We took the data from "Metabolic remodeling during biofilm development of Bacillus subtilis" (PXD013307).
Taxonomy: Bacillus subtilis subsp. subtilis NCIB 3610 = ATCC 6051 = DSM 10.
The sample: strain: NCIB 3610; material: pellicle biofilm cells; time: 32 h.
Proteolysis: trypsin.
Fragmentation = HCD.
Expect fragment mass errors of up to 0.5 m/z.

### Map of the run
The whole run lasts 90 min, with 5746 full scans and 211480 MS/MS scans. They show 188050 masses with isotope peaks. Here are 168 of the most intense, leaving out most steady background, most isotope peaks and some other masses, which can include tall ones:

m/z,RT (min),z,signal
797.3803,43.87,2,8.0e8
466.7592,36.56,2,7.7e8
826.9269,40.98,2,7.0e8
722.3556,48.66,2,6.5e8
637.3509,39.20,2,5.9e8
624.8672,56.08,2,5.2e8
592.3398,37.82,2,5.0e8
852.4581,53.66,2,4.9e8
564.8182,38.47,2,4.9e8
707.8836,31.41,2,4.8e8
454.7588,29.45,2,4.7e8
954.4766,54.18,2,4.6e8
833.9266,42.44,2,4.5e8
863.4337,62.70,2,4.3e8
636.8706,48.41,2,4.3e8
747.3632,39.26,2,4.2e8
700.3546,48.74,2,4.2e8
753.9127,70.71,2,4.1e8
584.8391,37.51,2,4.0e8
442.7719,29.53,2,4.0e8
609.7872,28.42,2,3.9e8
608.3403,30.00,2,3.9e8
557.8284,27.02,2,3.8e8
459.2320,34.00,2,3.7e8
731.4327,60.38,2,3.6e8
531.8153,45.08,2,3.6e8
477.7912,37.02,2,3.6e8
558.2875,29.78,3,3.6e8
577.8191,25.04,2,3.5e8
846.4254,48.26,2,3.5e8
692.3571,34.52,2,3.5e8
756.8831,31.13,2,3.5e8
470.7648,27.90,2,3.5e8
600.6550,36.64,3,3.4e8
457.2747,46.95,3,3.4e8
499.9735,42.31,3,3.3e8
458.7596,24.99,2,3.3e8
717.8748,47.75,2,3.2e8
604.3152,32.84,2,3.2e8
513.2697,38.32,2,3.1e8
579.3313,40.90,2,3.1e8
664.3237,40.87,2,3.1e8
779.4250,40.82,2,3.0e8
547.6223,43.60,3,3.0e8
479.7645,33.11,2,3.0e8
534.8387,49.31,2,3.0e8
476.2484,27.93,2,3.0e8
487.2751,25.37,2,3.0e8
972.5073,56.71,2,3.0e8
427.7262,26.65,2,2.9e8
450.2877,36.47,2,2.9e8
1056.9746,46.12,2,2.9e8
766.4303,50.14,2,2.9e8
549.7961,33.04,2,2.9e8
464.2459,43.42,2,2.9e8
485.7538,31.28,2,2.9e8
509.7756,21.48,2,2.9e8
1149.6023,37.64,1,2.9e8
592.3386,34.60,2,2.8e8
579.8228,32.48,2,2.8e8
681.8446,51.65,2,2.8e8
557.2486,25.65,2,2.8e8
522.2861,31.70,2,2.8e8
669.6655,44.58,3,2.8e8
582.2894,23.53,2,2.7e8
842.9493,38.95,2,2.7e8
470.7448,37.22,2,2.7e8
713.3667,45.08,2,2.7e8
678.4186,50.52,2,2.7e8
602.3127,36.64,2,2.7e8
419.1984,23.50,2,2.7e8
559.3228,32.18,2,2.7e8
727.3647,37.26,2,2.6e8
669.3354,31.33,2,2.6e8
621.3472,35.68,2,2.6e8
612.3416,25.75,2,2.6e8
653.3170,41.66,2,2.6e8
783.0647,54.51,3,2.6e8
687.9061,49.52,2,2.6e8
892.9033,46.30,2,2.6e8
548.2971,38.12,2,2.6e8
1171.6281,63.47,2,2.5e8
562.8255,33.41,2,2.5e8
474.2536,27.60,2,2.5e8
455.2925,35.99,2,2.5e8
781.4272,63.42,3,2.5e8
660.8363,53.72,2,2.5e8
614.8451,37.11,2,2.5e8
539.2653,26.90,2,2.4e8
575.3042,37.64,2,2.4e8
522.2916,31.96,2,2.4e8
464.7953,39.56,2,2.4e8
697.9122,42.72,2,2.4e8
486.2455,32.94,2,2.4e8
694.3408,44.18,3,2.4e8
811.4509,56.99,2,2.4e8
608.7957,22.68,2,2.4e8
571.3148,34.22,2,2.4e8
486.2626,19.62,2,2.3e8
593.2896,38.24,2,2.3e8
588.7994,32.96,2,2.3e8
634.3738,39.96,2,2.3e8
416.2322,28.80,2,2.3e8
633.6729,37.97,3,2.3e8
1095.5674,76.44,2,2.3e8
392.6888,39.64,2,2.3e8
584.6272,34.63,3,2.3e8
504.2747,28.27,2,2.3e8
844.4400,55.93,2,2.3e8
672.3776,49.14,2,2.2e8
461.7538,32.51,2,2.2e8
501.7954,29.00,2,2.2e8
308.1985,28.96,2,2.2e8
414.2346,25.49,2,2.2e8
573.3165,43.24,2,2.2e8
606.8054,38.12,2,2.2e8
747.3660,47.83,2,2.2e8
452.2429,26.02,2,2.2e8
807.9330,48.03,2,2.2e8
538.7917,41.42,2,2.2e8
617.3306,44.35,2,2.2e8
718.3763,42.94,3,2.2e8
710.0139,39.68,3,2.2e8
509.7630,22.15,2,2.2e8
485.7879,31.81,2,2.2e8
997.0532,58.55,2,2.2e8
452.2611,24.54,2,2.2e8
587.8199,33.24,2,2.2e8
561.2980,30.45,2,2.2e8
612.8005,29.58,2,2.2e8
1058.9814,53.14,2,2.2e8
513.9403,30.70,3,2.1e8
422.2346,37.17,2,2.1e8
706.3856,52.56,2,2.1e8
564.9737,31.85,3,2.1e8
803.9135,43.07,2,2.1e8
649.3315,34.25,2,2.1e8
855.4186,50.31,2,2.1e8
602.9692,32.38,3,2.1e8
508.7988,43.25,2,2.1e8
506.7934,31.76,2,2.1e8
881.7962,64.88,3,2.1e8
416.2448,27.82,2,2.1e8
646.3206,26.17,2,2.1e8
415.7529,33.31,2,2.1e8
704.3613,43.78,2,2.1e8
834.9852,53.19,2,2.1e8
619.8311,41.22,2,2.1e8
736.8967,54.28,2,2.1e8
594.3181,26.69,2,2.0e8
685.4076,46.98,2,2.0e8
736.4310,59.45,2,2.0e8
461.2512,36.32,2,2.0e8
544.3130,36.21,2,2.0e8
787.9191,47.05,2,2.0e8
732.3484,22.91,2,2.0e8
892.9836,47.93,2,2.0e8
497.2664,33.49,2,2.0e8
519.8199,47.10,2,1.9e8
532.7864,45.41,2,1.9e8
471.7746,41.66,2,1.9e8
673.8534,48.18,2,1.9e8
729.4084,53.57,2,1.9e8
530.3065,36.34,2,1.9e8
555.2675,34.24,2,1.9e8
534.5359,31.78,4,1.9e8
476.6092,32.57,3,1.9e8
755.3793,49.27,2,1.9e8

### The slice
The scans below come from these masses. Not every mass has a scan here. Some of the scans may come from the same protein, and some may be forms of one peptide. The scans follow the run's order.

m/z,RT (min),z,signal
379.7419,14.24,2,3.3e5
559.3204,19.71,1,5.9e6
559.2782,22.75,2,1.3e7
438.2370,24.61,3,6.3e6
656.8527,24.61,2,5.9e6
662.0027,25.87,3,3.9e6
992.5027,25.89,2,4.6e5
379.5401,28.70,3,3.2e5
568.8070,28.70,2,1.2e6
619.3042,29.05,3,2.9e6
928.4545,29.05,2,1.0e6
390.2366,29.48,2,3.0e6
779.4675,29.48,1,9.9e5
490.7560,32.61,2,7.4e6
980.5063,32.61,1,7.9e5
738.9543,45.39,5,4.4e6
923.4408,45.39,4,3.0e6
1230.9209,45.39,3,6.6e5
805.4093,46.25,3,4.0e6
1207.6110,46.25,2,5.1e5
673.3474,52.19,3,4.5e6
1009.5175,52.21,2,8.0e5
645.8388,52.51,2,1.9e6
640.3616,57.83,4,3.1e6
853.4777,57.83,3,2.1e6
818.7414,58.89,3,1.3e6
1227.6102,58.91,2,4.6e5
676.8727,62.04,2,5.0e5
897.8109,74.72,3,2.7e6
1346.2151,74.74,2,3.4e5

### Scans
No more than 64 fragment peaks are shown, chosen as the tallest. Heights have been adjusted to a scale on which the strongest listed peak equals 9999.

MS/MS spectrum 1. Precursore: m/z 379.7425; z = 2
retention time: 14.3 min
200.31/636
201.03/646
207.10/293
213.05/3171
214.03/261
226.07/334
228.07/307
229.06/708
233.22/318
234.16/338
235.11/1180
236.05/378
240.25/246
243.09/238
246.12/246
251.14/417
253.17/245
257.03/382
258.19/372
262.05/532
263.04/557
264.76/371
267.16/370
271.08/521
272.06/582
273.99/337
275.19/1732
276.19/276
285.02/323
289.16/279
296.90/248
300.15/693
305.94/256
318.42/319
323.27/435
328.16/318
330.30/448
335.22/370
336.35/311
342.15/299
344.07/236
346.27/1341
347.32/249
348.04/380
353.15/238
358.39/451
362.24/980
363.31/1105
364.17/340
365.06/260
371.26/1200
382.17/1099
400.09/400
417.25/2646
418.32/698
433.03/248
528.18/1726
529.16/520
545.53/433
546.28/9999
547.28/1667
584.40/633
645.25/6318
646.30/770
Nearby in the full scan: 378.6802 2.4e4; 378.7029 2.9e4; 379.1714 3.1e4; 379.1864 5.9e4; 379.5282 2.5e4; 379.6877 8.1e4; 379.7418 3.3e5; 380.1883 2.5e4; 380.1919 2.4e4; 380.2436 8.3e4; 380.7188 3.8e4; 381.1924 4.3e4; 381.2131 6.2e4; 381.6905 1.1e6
Candidates:
1. IVEAAKK (prob. 99%)
Protein: Alanine--anticapsin ligase (bacD, P39641)
Interpreted peaks: 275.19 y2, 346.27 y3, 417.25 y4, 546.28 y5, 645.25 y6, 213.05 b2, 342.15 b3, 328.16 y3-H2O, 418.32 y4 isotope, 547.28 y5 isotope, 646.30 y6 isotope

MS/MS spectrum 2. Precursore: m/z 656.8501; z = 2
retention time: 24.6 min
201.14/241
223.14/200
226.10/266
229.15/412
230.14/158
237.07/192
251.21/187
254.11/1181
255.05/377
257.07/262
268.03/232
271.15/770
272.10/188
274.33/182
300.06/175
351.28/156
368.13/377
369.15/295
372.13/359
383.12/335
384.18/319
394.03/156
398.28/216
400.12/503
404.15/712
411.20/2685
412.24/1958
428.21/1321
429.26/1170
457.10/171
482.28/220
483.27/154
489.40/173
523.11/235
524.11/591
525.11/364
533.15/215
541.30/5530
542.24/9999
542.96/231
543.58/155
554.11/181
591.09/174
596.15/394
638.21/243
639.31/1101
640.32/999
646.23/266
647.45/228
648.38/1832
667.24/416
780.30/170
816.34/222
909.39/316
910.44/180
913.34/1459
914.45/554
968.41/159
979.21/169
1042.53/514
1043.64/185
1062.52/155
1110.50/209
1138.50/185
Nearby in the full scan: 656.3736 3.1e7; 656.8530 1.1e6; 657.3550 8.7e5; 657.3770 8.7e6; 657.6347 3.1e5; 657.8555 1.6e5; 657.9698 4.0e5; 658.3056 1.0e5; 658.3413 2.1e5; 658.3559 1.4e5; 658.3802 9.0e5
Candidates:
1. NREPGLIESAAR (prob. 99%)
Protein: Alanine--anticapsin ligase (bacD, P39641)
Interpreted peaks: 404.15 y4, 533.15 y5, 646.23 y6, 816.34 y8, 913.34 y9, 1042.53 y10, 271.15 b2, 400.12 b3, 667.24 b6, 909.39 b8, 1138.50 b11, 229.15 y2-NH3, 254.11 b2-NH3, 383.12 b3-NH3, 372.13 a3, 639.31 a6, 1110.50 a11, 910.44 b8 isotope, 914.45 y9 isotope, 1043.64 y10 isotope

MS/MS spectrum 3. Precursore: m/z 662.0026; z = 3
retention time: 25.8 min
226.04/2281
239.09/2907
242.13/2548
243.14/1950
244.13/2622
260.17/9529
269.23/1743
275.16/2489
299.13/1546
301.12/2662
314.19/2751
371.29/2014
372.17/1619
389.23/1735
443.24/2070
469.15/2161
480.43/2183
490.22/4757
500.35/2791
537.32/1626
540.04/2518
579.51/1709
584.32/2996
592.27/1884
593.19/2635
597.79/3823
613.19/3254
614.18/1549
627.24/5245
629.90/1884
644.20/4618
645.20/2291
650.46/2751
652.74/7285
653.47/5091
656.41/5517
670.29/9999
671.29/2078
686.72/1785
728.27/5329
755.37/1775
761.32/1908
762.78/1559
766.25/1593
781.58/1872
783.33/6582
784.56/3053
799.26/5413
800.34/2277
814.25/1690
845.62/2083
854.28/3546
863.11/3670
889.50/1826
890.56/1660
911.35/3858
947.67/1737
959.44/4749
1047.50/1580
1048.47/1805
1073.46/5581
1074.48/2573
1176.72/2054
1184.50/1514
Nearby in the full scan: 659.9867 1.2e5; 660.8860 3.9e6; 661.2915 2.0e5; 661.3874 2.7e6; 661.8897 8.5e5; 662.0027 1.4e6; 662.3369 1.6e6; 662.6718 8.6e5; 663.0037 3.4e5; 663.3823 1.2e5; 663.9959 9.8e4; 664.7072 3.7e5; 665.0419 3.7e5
Candidates:
1. KANEGLGLQNC[Carbamidomethyl]ATHTEIK (prob. 99%)
Protein: Alanine--anticapsin ligase (bacD, P39641)
Interpreted peaks: 260.17 y2, 389.23 y3, 490.22 y4, 627.24 y5, 728.27 y6, 799.26 y7, 959.44 y8, 1073.46 y9, 537.32 y9++, 443.24 b4, 613.19 b6, 670.29 b7, 783.33 b8, 911.35 b9, 593.19 b11++, 863.11 b16++, 242.13 y2-H2O, 1184.50 y10-NH3, 584.32 b11-H2O++, 755.37 a8, 314.19 b3 or y5++, 614.18 b6 isotope, 671.29 b7 isotope, 800.34 y7 isotope, 1074.48 y9 isotope

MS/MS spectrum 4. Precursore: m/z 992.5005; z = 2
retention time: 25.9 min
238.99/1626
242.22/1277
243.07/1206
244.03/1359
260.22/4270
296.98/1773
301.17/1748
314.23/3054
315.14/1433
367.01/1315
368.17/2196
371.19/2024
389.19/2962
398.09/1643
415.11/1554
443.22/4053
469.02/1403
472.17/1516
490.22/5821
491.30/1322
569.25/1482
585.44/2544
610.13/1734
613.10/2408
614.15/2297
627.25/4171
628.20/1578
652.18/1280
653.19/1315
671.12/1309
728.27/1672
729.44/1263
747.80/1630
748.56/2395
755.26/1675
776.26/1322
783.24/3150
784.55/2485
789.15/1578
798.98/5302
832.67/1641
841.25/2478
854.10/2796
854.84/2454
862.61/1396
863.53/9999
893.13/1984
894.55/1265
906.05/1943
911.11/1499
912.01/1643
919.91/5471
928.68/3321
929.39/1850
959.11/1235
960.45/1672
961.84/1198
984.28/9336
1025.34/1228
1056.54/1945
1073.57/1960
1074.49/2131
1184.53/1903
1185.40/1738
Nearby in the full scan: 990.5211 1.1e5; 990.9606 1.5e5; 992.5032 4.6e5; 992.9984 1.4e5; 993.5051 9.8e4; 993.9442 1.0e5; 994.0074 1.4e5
The same neutral mass as scan 3, in a different charge state and at about the same time. Recurring here: that scan's b6, b8, y2, y3, y4, y5, y6 and y9.
Candidates:
1. KANEGLGLQNC[Carbamidomethyl]ATHTEIK (prob. 99%)
Protein: Alanine--anticapsin ligase (bacD, P39641)
Interpreted peaks: 260.22 y2, 389.19 y3, 490.22 y4, 627.25 y5, 728.27 y6, 1073.57 y9, 928.68 y17++, 314.23 b3, 443.22 b4, 613.10 b6, 783.24 b8, 1025.34 b10, 242.22 y2-H2O, 371.19 y3-H2O, 1184.53 y10-NH3, 296.98 b3-NH3, 652.18 b7-H2O, 653.19 b7-NH3, 415.11 a4, 472.17 a5 or y4-H2O, 984.28 prec-NH3++, 491.30 y4 isotope, 628.20 y5 isotope

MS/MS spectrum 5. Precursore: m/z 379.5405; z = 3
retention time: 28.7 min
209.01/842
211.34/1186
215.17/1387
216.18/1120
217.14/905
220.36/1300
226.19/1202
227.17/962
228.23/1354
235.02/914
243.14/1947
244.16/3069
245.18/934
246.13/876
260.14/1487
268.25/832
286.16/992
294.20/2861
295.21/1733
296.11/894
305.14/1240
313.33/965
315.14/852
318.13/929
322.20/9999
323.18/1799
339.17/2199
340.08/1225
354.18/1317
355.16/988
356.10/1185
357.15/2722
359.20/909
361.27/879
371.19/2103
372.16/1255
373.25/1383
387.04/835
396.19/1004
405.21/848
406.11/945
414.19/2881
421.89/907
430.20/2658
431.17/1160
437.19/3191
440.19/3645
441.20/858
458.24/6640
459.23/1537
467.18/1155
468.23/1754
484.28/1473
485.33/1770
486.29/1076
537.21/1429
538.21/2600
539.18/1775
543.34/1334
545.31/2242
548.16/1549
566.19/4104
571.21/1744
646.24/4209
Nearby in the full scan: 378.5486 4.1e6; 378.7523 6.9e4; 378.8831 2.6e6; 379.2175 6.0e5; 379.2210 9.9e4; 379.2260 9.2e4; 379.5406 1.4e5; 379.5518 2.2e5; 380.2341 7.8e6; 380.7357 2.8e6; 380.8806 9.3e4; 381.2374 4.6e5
Candidates:
1. RVTTLEDFR (prob. 99%)
Protein: Alanine--anticapsin ligase (bacD, P39641)
Interpreted peaks: 322.20 y2, 437.19 y3, 566.19 y4, 357.15 b3, 458.24 b4, 286.16 b5++, 305.14 y2-NH3, 339.17 b3-H2O, 440.19 b4-H2O, 459.23 b4 isotope

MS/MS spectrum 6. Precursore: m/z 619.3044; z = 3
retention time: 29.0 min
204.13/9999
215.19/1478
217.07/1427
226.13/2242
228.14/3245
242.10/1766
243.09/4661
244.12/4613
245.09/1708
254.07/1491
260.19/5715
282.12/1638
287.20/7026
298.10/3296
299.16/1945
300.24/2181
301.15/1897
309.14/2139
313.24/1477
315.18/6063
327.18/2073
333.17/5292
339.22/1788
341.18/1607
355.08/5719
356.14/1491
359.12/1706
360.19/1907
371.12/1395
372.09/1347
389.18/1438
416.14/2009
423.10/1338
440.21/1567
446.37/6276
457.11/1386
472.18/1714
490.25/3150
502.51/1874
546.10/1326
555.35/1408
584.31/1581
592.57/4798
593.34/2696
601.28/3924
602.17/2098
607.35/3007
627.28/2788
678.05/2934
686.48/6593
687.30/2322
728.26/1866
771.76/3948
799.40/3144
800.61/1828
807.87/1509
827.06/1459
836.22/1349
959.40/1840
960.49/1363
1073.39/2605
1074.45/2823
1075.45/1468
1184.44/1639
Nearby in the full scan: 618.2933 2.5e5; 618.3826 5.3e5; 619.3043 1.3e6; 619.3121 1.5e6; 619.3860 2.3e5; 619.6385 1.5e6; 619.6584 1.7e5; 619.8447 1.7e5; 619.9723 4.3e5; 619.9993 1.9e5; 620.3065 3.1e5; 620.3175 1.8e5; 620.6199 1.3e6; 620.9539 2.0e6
Relative to scan 3, the neutral mass is about 128.09 Da lighter. The peaks in common include scan 3's y2, y3, y4, y5, y6, y7, y8 and y9. Shifted by that mass: that scan's b4 to 315.18 (b3 here).
Candidates:
1. ANEGLGLQNC[Carbamidomethyl]ATHTEIK (prob. 99%)
Protein: Alanine--anticapsin ligase (bacD, P39641)
Interpreted peaks: 260.19 y2, 389.18 y3, 490.25 y4, 627.28 y5, 728.26 y6, 799.40 y7, 959.40 y8, 1073.39 y9, 601.28 y10++, 686.48 y12++, 771.76 y14++, 836.22 y15++, 315.18 b3, 827.06 y15-H2O++, 298.10 b3-NH3, 355.08 b4-NH3, 440.21 b9-H2O++, 287.20 a3, 356.14 b4-NH3 isotope, 960.49 y8 isotope

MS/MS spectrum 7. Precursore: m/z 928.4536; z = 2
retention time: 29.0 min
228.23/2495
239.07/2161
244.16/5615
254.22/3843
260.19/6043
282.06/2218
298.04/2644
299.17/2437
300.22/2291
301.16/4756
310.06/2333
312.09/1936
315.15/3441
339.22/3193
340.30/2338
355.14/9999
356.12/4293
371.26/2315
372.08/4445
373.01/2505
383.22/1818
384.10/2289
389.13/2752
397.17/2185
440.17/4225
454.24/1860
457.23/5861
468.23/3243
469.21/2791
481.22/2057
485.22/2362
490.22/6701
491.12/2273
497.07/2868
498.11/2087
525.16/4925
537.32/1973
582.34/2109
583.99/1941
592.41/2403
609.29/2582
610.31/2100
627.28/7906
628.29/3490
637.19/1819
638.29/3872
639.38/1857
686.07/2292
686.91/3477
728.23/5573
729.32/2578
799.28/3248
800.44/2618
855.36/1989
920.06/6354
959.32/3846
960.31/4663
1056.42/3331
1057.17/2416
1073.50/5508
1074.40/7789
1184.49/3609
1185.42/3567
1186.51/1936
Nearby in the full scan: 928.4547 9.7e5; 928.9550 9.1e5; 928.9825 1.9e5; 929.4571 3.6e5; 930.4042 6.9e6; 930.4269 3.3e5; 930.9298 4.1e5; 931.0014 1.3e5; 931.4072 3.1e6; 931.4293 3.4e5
The same neutral mass as scan 6, at another charge and at about the same time. The peaks in common include that scan's y2, y3, y4, y5, y6, y7, y8 and y9.
Candidates:
1. ANEGLGLQNC[Carbamidomethyl]ATHTEIK (prob. 99%)
Protein: Alanine--anticapsin ligase (bacD, P39641)
Interpreted peaks: 260.19 y2, 389.13 y3, 490.22 y4, 627.28 y5, 728.23 y6, 799.28 y7, 959.32 y8, 1073.50 y9, 537.32 y9++, 315.15 b3, 372.08 b4, 485.22 b5, 855.36 b16++, 371.26 y3-H2O, 609.29 y5-H2O, 298.04 b3-NH3, 355.14 b4-NH3, 468.23 b5-NH3, 525.16 b6-NH3, 637.19 b7-H2O, 638.29 b7-NH3, 491.12 y4 isotope, 628.29 y5 isotope, 639.38 b7-NH3 isotope, 729.32 y6 isotope

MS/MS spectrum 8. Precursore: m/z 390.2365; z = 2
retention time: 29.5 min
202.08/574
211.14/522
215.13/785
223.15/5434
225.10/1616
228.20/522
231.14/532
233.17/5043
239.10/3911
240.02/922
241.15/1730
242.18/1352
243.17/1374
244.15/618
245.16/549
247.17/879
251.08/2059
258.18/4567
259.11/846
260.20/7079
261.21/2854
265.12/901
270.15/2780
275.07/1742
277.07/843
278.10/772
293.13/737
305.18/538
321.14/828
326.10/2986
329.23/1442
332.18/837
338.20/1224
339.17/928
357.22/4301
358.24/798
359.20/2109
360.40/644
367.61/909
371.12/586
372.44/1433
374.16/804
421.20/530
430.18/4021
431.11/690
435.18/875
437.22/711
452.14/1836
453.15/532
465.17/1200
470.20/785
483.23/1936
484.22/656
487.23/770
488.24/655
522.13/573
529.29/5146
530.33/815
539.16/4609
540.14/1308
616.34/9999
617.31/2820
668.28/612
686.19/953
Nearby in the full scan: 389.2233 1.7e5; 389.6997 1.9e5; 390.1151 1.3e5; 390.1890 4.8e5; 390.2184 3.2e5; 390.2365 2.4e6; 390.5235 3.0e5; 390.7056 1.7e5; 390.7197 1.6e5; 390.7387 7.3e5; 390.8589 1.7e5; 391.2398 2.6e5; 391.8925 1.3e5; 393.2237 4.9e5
Candidates:
1. YSVAVIK (prob. 99%)
Protein: Alanine--anticapsin ligase (bacD, P39641)
Interpreted peaks: 260.20 y2, 359.20 y3, 430.18 y4, 529.29 y5, 265.12 y5++, 616.34 y6, 251.08 b2, 421.20 b4, 332.18 b3-H2O, 223.15 a2, 360.40 y3 isotope, 431.11 y4 isotope, 530.33 y5 isotope, 617.31 y6 isotope

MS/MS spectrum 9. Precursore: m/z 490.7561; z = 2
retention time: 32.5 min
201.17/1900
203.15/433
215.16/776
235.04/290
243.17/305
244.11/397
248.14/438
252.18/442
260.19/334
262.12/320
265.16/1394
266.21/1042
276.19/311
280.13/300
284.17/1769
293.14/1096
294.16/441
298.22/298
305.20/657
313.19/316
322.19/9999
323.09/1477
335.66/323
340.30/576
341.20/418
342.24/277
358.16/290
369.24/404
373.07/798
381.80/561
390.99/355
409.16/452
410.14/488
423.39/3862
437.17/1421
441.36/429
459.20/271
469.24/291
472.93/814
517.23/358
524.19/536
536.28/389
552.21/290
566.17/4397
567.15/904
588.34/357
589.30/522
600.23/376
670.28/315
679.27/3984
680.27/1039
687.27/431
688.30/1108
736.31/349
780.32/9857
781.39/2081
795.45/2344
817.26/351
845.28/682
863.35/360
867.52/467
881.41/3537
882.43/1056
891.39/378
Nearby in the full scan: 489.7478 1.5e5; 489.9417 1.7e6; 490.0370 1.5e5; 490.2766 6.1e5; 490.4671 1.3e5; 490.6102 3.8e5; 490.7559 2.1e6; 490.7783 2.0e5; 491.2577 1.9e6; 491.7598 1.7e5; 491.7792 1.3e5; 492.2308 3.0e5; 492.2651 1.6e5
Against scan 5, the neutral mass is about 156.10 Da lighter. Shared peaks include scan 5's y2, y3 and y4. Shifted by that mass: that scan's b3 to 201.17 (b2 here).
Candidates:
1. VTTLEDFR (prob. 99%)
Protein: Alanine--anticapsin ligase (bacD, P39641)
Interpreted peaks: 322.19 y2, 437.17 y3, 566.17 y4, 679.27 y5, 780.32 y6, 881.41 y7, 201.17 b2, 305.20 y2-NH3, 863.35 y7-H2O, 284.17 b3-H2O, 567.15 y4 isotope, 680.27 y5 isotope, 781.39 y6 isotope, 882.43 y7 isotope

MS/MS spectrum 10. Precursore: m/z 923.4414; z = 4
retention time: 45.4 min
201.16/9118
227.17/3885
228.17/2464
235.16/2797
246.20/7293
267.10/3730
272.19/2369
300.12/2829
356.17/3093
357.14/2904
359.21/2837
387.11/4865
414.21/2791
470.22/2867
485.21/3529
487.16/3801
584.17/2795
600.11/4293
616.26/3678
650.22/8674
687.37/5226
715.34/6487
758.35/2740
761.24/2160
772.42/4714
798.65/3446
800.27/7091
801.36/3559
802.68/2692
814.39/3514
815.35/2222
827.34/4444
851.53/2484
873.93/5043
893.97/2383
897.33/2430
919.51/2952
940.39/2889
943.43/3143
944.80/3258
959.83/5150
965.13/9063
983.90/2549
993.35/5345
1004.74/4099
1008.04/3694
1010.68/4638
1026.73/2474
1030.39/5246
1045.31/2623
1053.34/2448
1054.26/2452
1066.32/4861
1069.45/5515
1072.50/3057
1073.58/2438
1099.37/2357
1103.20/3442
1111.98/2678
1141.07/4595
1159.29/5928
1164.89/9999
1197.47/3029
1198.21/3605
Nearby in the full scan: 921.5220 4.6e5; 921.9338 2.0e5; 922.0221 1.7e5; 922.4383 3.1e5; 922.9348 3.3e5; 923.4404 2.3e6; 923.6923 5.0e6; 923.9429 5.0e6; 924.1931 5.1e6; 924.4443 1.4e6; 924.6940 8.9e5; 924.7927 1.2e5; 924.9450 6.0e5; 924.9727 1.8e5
Candidates:
1. SLADFEHPDSIYWAHEDHNKPEEEVVEQIVK (prob. 99%)
Protein: Alanine--anticapsin ligase (bacD, P39641)
Interpreted peaks: 246.20 y2, 359.21 y3, 487.16 y4, 616.26 y5, 715.34 y6, 814.39 y7, 943.43 y8, 1072.50 y9, 1030.39 y17++, 827.34 y20+++, 893.97 y22+++, 1053.34 y26+++, 201.16 b2, 272.19 b3, 387.11 b4, 800.27 b7, 897.33 b8, 1099.37 b10, 1197.47 b20++, 873.93 b22+++, 959.83 b24+++, 470.22 y4-NH3, 801.36 b7 isotope, 815.35 y7 isotope, 1073.58 y9 isotope

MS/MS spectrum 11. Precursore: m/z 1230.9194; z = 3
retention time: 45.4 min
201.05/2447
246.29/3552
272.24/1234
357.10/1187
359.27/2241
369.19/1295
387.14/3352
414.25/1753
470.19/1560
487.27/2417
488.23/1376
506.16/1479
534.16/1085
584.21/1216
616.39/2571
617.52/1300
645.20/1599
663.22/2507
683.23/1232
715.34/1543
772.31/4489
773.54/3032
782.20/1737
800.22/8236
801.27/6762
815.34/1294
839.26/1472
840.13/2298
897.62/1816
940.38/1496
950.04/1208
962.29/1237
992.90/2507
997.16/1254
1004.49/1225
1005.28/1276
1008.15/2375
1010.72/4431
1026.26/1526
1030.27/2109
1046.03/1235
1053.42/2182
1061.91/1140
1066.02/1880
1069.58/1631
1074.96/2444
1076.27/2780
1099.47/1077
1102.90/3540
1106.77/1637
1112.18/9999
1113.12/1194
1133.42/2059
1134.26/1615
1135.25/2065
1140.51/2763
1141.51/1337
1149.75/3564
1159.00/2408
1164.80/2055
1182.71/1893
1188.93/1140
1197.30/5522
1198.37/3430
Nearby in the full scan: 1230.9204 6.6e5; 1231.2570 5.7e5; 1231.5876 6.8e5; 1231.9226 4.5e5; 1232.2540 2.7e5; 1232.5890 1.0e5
Same neutral mass as scan 10, in a different charge state and at about the same time. Recurring here: that scan's b20++, y2, y3, y4, y5, y6, y17++ and y26+++.
Candidates:
1. SLADFEHPDSIYWAHEDHNKPEEEVVEQIVK (prob. 99%)
Protein: Alanine--anticapsin ligase (bacD, P39641)
Interpreted peaks: 246.29 y2, 359.27 y3, 487.27 y4, 616.39 y5, 715.34 y6, 1030.27 y17++, 1066.02 y18++, 1159.00 y19++, 1053.42 y26+++, 201.05 b2, 272.24 b3, 387.14 b4, 534.16 b5, 663.22 b6, 800.22 b7, 1099.47 b10, 950.04 b16++, 1076.27 b18++, 1133.42 b19++, 1197.30 b20++, 369.19 b4-H2O, 645.20 b6-H2O, 617.52 y5 isotope

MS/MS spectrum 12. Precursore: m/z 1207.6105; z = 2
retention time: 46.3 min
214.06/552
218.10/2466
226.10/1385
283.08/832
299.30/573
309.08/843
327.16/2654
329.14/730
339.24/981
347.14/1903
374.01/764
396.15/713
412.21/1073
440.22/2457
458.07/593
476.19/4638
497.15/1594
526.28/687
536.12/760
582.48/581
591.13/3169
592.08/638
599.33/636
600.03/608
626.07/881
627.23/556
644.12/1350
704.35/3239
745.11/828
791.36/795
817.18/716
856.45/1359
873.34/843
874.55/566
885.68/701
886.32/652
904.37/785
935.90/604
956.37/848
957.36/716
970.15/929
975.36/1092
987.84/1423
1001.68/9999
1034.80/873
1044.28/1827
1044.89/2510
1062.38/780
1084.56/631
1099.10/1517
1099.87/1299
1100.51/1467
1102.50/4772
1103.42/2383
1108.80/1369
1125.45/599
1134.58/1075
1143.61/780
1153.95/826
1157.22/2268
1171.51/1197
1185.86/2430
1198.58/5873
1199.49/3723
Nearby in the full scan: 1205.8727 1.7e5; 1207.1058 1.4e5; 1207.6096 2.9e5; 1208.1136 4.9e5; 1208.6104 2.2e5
Candidates:
1. TPQIGFTETSHITPSILDEEAK (prob. 99%)
Protein: Alanine--anticapsin ligase (bacD, P39641)
Interpreted peaks: 218.10 y2, 347.14 y3, 476.19 y4, 591.13 y5, 704.35 y6, 904.37 y8, 1102.50 y10, 987.84 y18++, 1108.80 y20++, 1157.22 y21++, 327.16 b3, 440.22 b4, 497.15 b5, 975.36 b9, 1062.38 b10, 970.15 b18++, 1099.10 b20++, 1134.58 b21++, 329.14 y3-H2O, 1084.56 y10-H2O, 599.33 y11-H2O++, 309.08 b3-H2O, 856.45 b8-H2O, 412.21 a4, 1171.51 a11, 1198.58 prec-H2O++, 592.08 y5 isotope, 1103.42 y10 isotope

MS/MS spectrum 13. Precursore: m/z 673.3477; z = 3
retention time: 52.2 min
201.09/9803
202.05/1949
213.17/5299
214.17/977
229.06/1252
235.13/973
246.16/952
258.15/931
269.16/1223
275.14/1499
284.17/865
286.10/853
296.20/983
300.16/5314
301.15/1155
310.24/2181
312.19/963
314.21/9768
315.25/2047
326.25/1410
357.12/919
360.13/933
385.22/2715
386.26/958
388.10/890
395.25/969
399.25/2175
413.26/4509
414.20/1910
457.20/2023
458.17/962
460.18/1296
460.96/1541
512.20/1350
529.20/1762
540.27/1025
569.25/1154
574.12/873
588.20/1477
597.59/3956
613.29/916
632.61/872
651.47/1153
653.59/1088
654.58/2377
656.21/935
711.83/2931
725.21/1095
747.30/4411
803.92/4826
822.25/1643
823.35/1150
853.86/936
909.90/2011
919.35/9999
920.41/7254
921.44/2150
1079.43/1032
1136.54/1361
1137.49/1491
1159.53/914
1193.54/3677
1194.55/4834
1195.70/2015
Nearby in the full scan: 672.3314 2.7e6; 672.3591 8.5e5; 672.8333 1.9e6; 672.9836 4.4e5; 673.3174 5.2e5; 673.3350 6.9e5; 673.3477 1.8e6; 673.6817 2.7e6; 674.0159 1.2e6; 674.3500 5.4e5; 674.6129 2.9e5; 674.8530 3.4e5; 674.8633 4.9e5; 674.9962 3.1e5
Candidates:
1. TVLVIADLGGC[Carbamidomethyl]PPHMFYK (prob. 99%)
Protein: Alanine--anticapsin ligase (bacD, P39641)
Interpreted peaks: 310.24 y2, 457.20 y3, 588.20 y4, 725.21 y5, 822.25 y6, 919.35 y7, 460.18 y7++, 1079.43 y8, 540.27 y8++, 1136.54 y9, 1193.54 y10, 597.59 y10++, 747.30 y13++, 201.09 b2, 314.21 b3, 413.26 b4, 296.20 b3-H2O, 395.25 b4-H2O, 569.25 y9++ or y15+++, 920.41 y7 isotope

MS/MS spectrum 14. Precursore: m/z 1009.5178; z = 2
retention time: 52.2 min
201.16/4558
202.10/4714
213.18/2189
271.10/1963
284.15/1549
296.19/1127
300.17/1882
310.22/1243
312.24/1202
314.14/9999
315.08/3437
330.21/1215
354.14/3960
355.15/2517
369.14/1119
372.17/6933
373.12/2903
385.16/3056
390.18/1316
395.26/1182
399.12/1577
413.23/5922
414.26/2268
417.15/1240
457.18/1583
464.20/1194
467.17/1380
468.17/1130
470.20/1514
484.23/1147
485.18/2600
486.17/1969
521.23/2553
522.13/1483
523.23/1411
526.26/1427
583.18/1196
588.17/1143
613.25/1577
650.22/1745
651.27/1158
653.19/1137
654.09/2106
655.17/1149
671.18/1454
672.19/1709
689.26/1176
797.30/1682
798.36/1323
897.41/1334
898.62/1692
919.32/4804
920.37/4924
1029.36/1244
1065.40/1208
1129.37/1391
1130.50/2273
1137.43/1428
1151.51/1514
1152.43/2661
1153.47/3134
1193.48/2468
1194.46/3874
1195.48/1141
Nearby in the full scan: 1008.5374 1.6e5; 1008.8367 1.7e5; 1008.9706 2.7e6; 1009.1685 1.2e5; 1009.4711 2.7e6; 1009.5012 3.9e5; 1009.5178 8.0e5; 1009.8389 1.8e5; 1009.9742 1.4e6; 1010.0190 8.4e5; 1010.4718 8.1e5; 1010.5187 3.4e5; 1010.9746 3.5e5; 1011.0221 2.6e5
Same neutral mass as scan 13, in a different charge state and at about the same time. Shared peaks include scan 13's b2, b3, b4, y2, y3, y4, y7 and y10.
Candidates:
1. TVLVIADLGGC[Carbamidomethyl]PPHMFYK (prob. 99%)
Protein: Alanine--anticapsin ligase (bacD, P39641)
Interpreted peaks: 310.22 y2, 457.18 y3, 588.17 y4, 919.32 y7, 1193.48 y10, 201.16 b2, 314.14 b3, 413.23 b4, 526.26 b5, 296.19 b3-H2O, 395.26 b4-H2O, 414.26 b4 isotope

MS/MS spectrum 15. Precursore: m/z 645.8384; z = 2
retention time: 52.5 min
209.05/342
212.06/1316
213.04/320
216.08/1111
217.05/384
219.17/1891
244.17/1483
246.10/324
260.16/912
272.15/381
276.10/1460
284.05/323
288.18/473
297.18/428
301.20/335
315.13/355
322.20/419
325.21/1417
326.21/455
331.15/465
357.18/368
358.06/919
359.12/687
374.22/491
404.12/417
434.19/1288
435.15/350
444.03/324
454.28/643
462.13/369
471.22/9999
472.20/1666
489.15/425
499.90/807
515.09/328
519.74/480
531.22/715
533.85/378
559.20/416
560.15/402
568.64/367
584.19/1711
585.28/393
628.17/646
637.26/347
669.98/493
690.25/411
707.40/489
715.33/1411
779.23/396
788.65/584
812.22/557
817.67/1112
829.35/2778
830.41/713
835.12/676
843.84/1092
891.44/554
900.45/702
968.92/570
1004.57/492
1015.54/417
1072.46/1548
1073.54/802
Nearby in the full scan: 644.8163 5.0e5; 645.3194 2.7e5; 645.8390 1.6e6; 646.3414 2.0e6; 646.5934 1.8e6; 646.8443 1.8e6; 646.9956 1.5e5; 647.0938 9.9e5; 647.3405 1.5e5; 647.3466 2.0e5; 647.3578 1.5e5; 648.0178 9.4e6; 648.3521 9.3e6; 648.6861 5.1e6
Candidates:
1. FAGWNMIPNIK (prob. 99%)
Protein: Alanine--anticapsin ligase (bacD, P39641)
Interpreted peaks: 260.16 y2, 374.22 y3, 471.22 y4, 584.19 y5, 715.33 y6, 358.06 y6++, 829.35 y7, 1015.54 y8, 1072.46 y9, 219.17 b2, 276.10 b3, 462.13 b4, 357.18 y3-NH3, 454.28 y4-NH3, 559.20 b5-NH3, 690.25 b6-NH3, 434.19 a4, 472.20 y4 isotope, 585.28 y5 isotope, 830.41 y7 isotope, 1073.54 y9 isotope

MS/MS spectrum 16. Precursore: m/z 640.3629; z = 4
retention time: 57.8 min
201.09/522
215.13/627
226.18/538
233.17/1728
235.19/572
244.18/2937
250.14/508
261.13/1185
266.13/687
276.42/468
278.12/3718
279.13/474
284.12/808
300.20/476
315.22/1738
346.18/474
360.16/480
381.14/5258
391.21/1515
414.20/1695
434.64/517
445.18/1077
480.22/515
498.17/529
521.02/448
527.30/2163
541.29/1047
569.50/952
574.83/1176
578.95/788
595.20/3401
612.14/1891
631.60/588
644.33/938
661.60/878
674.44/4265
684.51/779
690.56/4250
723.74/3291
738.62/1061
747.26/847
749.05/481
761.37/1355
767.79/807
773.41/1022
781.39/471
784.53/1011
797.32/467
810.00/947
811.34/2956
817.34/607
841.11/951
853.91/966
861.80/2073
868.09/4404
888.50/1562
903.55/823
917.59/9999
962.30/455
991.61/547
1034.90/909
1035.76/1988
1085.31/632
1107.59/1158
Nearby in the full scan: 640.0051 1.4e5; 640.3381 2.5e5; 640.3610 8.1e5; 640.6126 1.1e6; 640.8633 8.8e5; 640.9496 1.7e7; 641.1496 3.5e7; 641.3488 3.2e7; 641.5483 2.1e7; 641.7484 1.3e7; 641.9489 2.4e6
Candidates:
1. YNLVSFIPRPFAITASHAALIEK (prob. 99%)
Protein: Alanine--anticapsin ligase (bacD, P39641)
Interpreted peaks: 644.33 y6, 781.39 y7, 521.02 y10++, 861.80 y16++, 574.83 y16+++, 991.61 y18++, 661.60 y18+++, 1034.90 y19++, 690.56 y19+++, 723.74 y20+++, 761.37 y21+++, 278.12 b2, 391.21 b3, 261.13 b2-NH3, 250.14 a2, 917.59 b8-NH3 or y17++

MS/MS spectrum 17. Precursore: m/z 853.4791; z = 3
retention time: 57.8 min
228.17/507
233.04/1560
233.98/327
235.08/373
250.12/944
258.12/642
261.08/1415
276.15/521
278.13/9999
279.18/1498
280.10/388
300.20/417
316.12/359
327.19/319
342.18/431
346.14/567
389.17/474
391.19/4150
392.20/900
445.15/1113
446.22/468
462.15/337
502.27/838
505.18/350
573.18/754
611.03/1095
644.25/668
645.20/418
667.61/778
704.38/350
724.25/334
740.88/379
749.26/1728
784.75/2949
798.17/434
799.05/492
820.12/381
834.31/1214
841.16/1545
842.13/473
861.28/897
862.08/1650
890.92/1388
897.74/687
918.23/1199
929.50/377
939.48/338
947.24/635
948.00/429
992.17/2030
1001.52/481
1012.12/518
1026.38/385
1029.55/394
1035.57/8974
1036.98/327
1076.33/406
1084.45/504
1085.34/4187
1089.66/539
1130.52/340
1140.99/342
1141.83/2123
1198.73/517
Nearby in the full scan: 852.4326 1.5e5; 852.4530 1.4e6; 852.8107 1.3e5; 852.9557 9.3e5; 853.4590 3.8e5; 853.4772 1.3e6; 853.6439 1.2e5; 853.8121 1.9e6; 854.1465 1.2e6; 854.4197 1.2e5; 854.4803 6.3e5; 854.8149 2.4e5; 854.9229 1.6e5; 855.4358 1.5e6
Same neutral mass as scan 16, at another charge and at about the same time. The peaks in common include scan 16's b2, b3 and y6.
Candidates:
1. YNLVSFIPRPFAITASHAALIEK (prob. 99%)
Protein: Alanine--anticapsin ligase (bacD, P39641)
Interpreted peaks: 276.15 y2, 389.17 y3, 502.27 y4, 644.25 y6, 939.48 y9, 861.28 y16++, 918.23 y17++, 1035.57 y19++, 278.13 b2, 391.19 b3, 724.25 b6, 258.12 y2-H2O, 261.08 b2-NH3, 250.12 a2, 392.20 b3 isotope

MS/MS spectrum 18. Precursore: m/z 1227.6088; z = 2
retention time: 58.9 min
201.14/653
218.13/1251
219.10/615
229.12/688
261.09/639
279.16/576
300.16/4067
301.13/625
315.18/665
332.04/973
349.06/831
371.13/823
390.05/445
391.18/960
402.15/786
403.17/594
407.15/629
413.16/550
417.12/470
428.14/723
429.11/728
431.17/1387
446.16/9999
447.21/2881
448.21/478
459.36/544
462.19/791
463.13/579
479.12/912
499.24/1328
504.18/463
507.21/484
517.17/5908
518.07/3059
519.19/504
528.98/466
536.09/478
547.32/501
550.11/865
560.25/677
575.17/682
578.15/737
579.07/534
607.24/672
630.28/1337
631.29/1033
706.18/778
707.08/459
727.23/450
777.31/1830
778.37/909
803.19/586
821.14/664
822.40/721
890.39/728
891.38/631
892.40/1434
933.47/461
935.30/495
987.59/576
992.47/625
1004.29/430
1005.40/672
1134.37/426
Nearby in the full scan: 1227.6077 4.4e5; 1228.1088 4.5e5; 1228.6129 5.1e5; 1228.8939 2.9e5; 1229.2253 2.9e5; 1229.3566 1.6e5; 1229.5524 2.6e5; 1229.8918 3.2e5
Candidates:
1. VAEMFGADAITTNNELFIAPMAK (prob. 99%)
Protein: Alanine--anticapsin ligase (bacD, P39641)
Interpreted peaks: 218.13 y2, 349.06 y3, 446.16 y4, 517.17 y5, 630.28 y6, 777.31 y7, 890.39 y8, 300.16 b3, 431.17 b4, 578.15 b5, 706.18 b7, 821.14 b8, 892.40 b9, 1005.40 b10, 332.04 y3-NH3, 428.14 y4-H2O, 429.11 y4-NH3, 499.24 y5-H2O, 413.16 b4-H2O, 560.25 b5-H2O, 803.19 b8-H2O, 550.11 a5, 607.24 a6, 447.21 y4 isotope, 707.08 b7 isotope, 778.37 y7 isotope

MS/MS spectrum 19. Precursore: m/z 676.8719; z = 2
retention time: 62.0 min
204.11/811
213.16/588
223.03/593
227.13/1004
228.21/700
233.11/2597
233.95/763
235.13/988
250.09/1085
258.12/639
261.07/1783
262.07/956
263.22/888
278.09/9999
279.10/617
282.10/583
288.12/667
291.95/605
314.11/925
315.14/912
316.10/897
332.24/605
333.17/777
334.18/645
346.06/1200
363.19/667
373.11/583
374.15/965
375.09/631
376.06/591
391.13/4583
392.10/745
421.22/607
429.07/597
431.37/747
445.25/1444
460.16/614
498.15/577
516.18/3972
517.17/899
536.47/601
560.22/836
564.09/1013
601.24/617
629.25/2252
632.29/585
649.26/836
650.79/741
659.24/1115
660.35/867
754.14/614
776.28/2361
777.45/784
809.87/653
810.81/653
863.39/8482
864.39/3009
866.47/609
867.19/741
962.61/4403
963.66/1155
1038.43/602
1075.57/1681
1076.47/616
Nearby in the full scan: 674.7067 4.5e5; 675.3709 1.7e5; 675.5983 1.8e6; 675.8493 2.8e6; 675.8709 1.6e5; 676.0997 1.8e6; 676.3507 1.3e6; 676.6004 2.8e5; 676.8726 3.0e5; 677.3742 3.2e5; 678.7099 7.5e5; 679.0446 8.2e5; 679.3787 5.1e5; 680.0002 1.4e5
Candidates:
1. YNLVSFIPRPF (prob. 99%)
Protein: Alanine--anticapsin ligase (bacD, P39641)
Interpreted peaks: 516.18 y4, 629.25 y5, 776.28 y6, 863.39 y7, 962.61 y8, 1075.57 y9, 278.09 b2, 391.13 b3, 498.15 y4-H2O, 261.07 b2-NH3, 373.11 b3-H2O, 374.15 b3-NH3, 560.22 b5-NH3, 250.09 a2, 363.19 a3, 392.10 b3 isotope, 517.17 y4 isotope, 777.45 y6 isotope, 864.39 y7 isotope, 963.66 y8 isotope, 1076.47 y9 isotope

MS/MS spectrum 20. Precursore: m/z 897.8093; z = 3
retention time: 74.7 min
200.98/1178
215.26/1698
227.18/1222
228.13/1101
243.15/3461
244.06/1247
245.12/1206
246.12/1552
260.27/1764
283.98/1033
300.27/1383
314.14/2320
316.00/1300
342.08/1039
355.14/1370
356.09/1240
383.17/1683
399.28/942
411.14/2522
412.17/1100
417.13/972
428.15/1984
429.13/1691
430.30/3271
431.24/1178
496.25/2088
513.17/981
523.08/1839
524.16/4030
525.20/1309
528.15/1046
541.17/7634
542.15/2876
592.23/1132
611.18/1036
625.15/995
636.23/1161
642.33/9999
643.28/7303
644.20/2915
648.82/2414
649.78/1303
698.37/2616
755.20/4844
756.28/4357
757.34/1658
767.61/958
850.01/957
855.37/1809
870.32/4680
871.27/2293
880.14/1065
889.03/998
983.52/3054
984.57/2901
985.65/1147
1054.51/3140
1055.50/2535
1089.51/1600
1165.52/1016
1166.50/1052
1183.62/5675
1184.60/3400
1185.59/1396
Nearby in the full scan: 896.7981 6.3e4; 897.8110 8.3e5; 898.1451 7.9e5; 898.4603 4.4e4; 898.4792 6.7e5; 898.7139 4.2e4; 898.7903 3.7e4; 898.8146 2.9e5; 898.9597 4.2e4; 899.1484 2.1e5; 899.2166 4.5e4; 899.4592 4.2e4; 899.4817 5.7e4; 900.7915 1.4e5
Candidates:
1. QNGQIPETAEDLVIEAIDIPDGLLK (prob. 50%)
2. QNGQIPETAEDLVIEAIDLPDGLLK (prob. 50%)
These differ only by I and L, which have the same mass.
Protein: Alanine--anticapsin ligase (bacD, P39641)
Interpreted peaks for the first candidate: 260.27 y2, 430.30 y4, 642.33 y6, 870.32 y8, 983.52 y9, 1054.51 y10, 1183.62 y11, 243.15 b2, 300.27 b3, 428.15 b4, 541.17 b5, 355.14 y3-H2O, 411.14 b4-NH3, 524.16 b5-NH3, 592.23 y11++ or b11++, 648.82 y12++ or b12++, 698.37 y13++ or b13++, 1165.52 b11-H2O or y11-H2O, 1166.50 b11-NH3 or y11-NH3, 431.24 y4 isotope, 525.20 b5-NH3 isotope, 542.15 b5 isotope, 871.27 y8 isotope, 1055.50 y10 isotope, 1184.60 y11 isotope

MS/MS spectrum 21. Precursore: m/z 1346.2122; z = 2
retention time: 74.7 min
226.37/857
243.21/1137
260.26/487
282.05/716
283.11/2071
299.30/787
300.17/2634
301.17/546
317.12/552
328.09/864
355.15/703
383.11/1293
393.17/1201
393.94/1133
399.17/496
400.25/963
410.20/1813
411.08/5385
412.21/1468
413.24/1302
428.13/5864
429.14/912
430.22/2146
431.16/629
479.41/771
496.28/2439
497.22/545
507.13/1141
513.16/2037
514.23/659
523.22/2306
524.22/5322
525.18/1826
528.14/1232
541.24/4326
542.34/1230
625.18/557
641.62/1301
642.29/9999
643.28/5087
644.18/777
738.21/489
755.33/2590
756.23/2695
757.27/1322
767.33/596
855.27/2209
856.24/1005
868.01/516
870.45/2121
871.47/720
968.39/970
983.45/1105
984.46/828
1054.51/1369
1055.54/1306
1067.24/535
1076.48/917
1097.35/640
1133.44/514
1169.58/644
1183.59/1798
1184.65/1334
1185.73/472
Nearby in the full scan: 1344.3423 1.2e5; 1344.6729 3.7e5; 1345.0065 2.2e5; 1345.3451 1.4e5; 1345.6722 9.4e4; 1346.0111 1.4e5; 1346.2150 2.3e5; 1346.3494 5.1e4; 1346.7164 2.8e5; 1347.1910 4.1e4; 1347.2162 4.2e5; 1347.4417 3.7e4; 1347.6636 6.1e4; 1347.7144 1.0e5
Candidates:
1. QNGQIPETAEDLVIEAIDIPDGLLK (prob. 50%)
2. QNGQIPETAEDLVIEAIDLPDGLLK (prob. 50%)
These differ only by I and L, which have the same mass.
Protein: Alanine--anticapsin ligase (bacD, P39641)
Interpreted peaks for the first candidate: 260.26 y2, 430.22 y4, 642.29 y6, 755.33 y7, 870.45 y8, 983.45 y9, 1054.51 y10, 1183.59 y11, 1076.48 y20++, 300.17 b3, 428.13 b4, 541.24 b5, 767.33 b7, 355.15 y3-H2O, 868.01 y16-H2O++, 282.05 b3-H2O, 283.11 b3-NH3, 410.20 b4-H2O, 411.08 b4-NH3, 523.22 b5-H2O, 524.22 b5-NH3, 513.16 a5, 243.21 y2-NH3 or b2, 429.14 b4 isotope, 431.16 y4 isotope, 525.18 b5-NH3 isotope, 542.34 b5 isotope, 643.28 y6 isotope, 871.47 y8 isotope, 984.46 y9 isotope, 1184.65 y11 isotope

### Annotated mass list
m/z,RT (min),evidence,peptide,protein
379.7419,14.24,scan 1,IVEAAKK,bacD
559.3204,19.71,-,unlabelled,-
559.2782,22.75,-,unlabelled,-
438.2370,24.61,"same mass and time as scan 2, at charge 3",NREPGLIESAAR,bacD
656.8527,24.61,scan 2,NREPGLIESAAR,bacD
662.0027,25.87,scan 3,KANEGLGLQNC[Carbamidomethyl]ATHTEIK,bacD
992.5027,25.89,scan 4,KANEGLGLQNC[Carbamidomethyl]ATHTEIK,bacD
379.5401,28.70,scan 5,RVTTLEDFR,bacD
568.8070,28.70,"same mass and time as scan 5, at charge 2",RVTTLEDFR,bacD
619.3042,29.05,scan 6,ANEGLGLQNC[Carbamidomethyl]ATHTEIK,bacD
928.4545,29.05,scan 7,ANEGLGLQNC[Carbamidomethyl]ATHTEIK,bacD
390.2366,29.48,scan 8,YSVAVIK,bacD
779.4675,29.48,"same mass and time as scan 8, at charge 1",YSVAVIK,bacD
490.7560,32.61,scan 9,VTTLEDFR,bacD
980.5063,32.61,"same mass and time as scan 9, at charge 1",VTTLEDFR,bacD
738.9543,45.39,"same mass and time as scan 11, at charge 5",SLADFEHPDSIYWAHEDHNKPEEEVVEQIVK,bacD
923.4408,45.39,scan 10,SLADFEHPDSIYWAHEDHNKPEEEVVEQIVK,bacD
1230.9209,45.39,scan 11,SLADFEHPDSIYWAHEDHNKPEEEVVEQIVK,bacD
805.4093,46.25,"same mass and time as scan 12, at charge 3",TPQIGFTETSHITPSILDEEAK,bacD
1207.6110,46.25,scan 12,TPQIGFTETSHITPSILDEEAK,bacD
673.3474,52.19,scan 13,TVLVIADLGGC[Carbamidomethyl]PPHMFYK,bacD
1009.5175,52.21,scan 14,TVLVIADLGGC[Carbamidomethyl]PPHMFYK,bacD
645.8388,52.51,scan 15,FAGWNMIPNIK,bacD
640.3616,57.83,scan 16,YNLVSFIPRPFAITASHAALIEK,bacD
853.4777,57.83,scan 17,YNLVSFIPRPFAITASHAALIEK,bacD
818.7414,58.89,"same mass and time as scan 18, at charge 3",VAEMFGADAITTNNELFIAPMAK,bacD
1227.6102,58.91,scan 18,VAEMFGADAITTNNELFIAPMAK,bacD
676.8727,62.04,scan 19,YNLVSFIPRPF,bacD
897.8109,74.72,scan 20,QNGQIPETAEDLVIEAIDIPDGLLK (I or L uncertain),bacD
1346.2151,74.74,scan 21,QNGQIPETAEDLVIEAIDIPDGLLK (I or L uncertain),bacD

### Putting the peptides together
- Scans 1, 2, 3, 4, 5, 6, 7, 8, 9, 10, 11, 12, 13, 14, 15, 16, 17, 18, 19, 20 and 21: 15 peptides of Alanine--anticapsin ligase (bacD, P39641). These scans cover residues 5-22, 28-57, 64-117, 157-165, 266-287, 290-313, 317-339 and 386-410 of its 472 residues.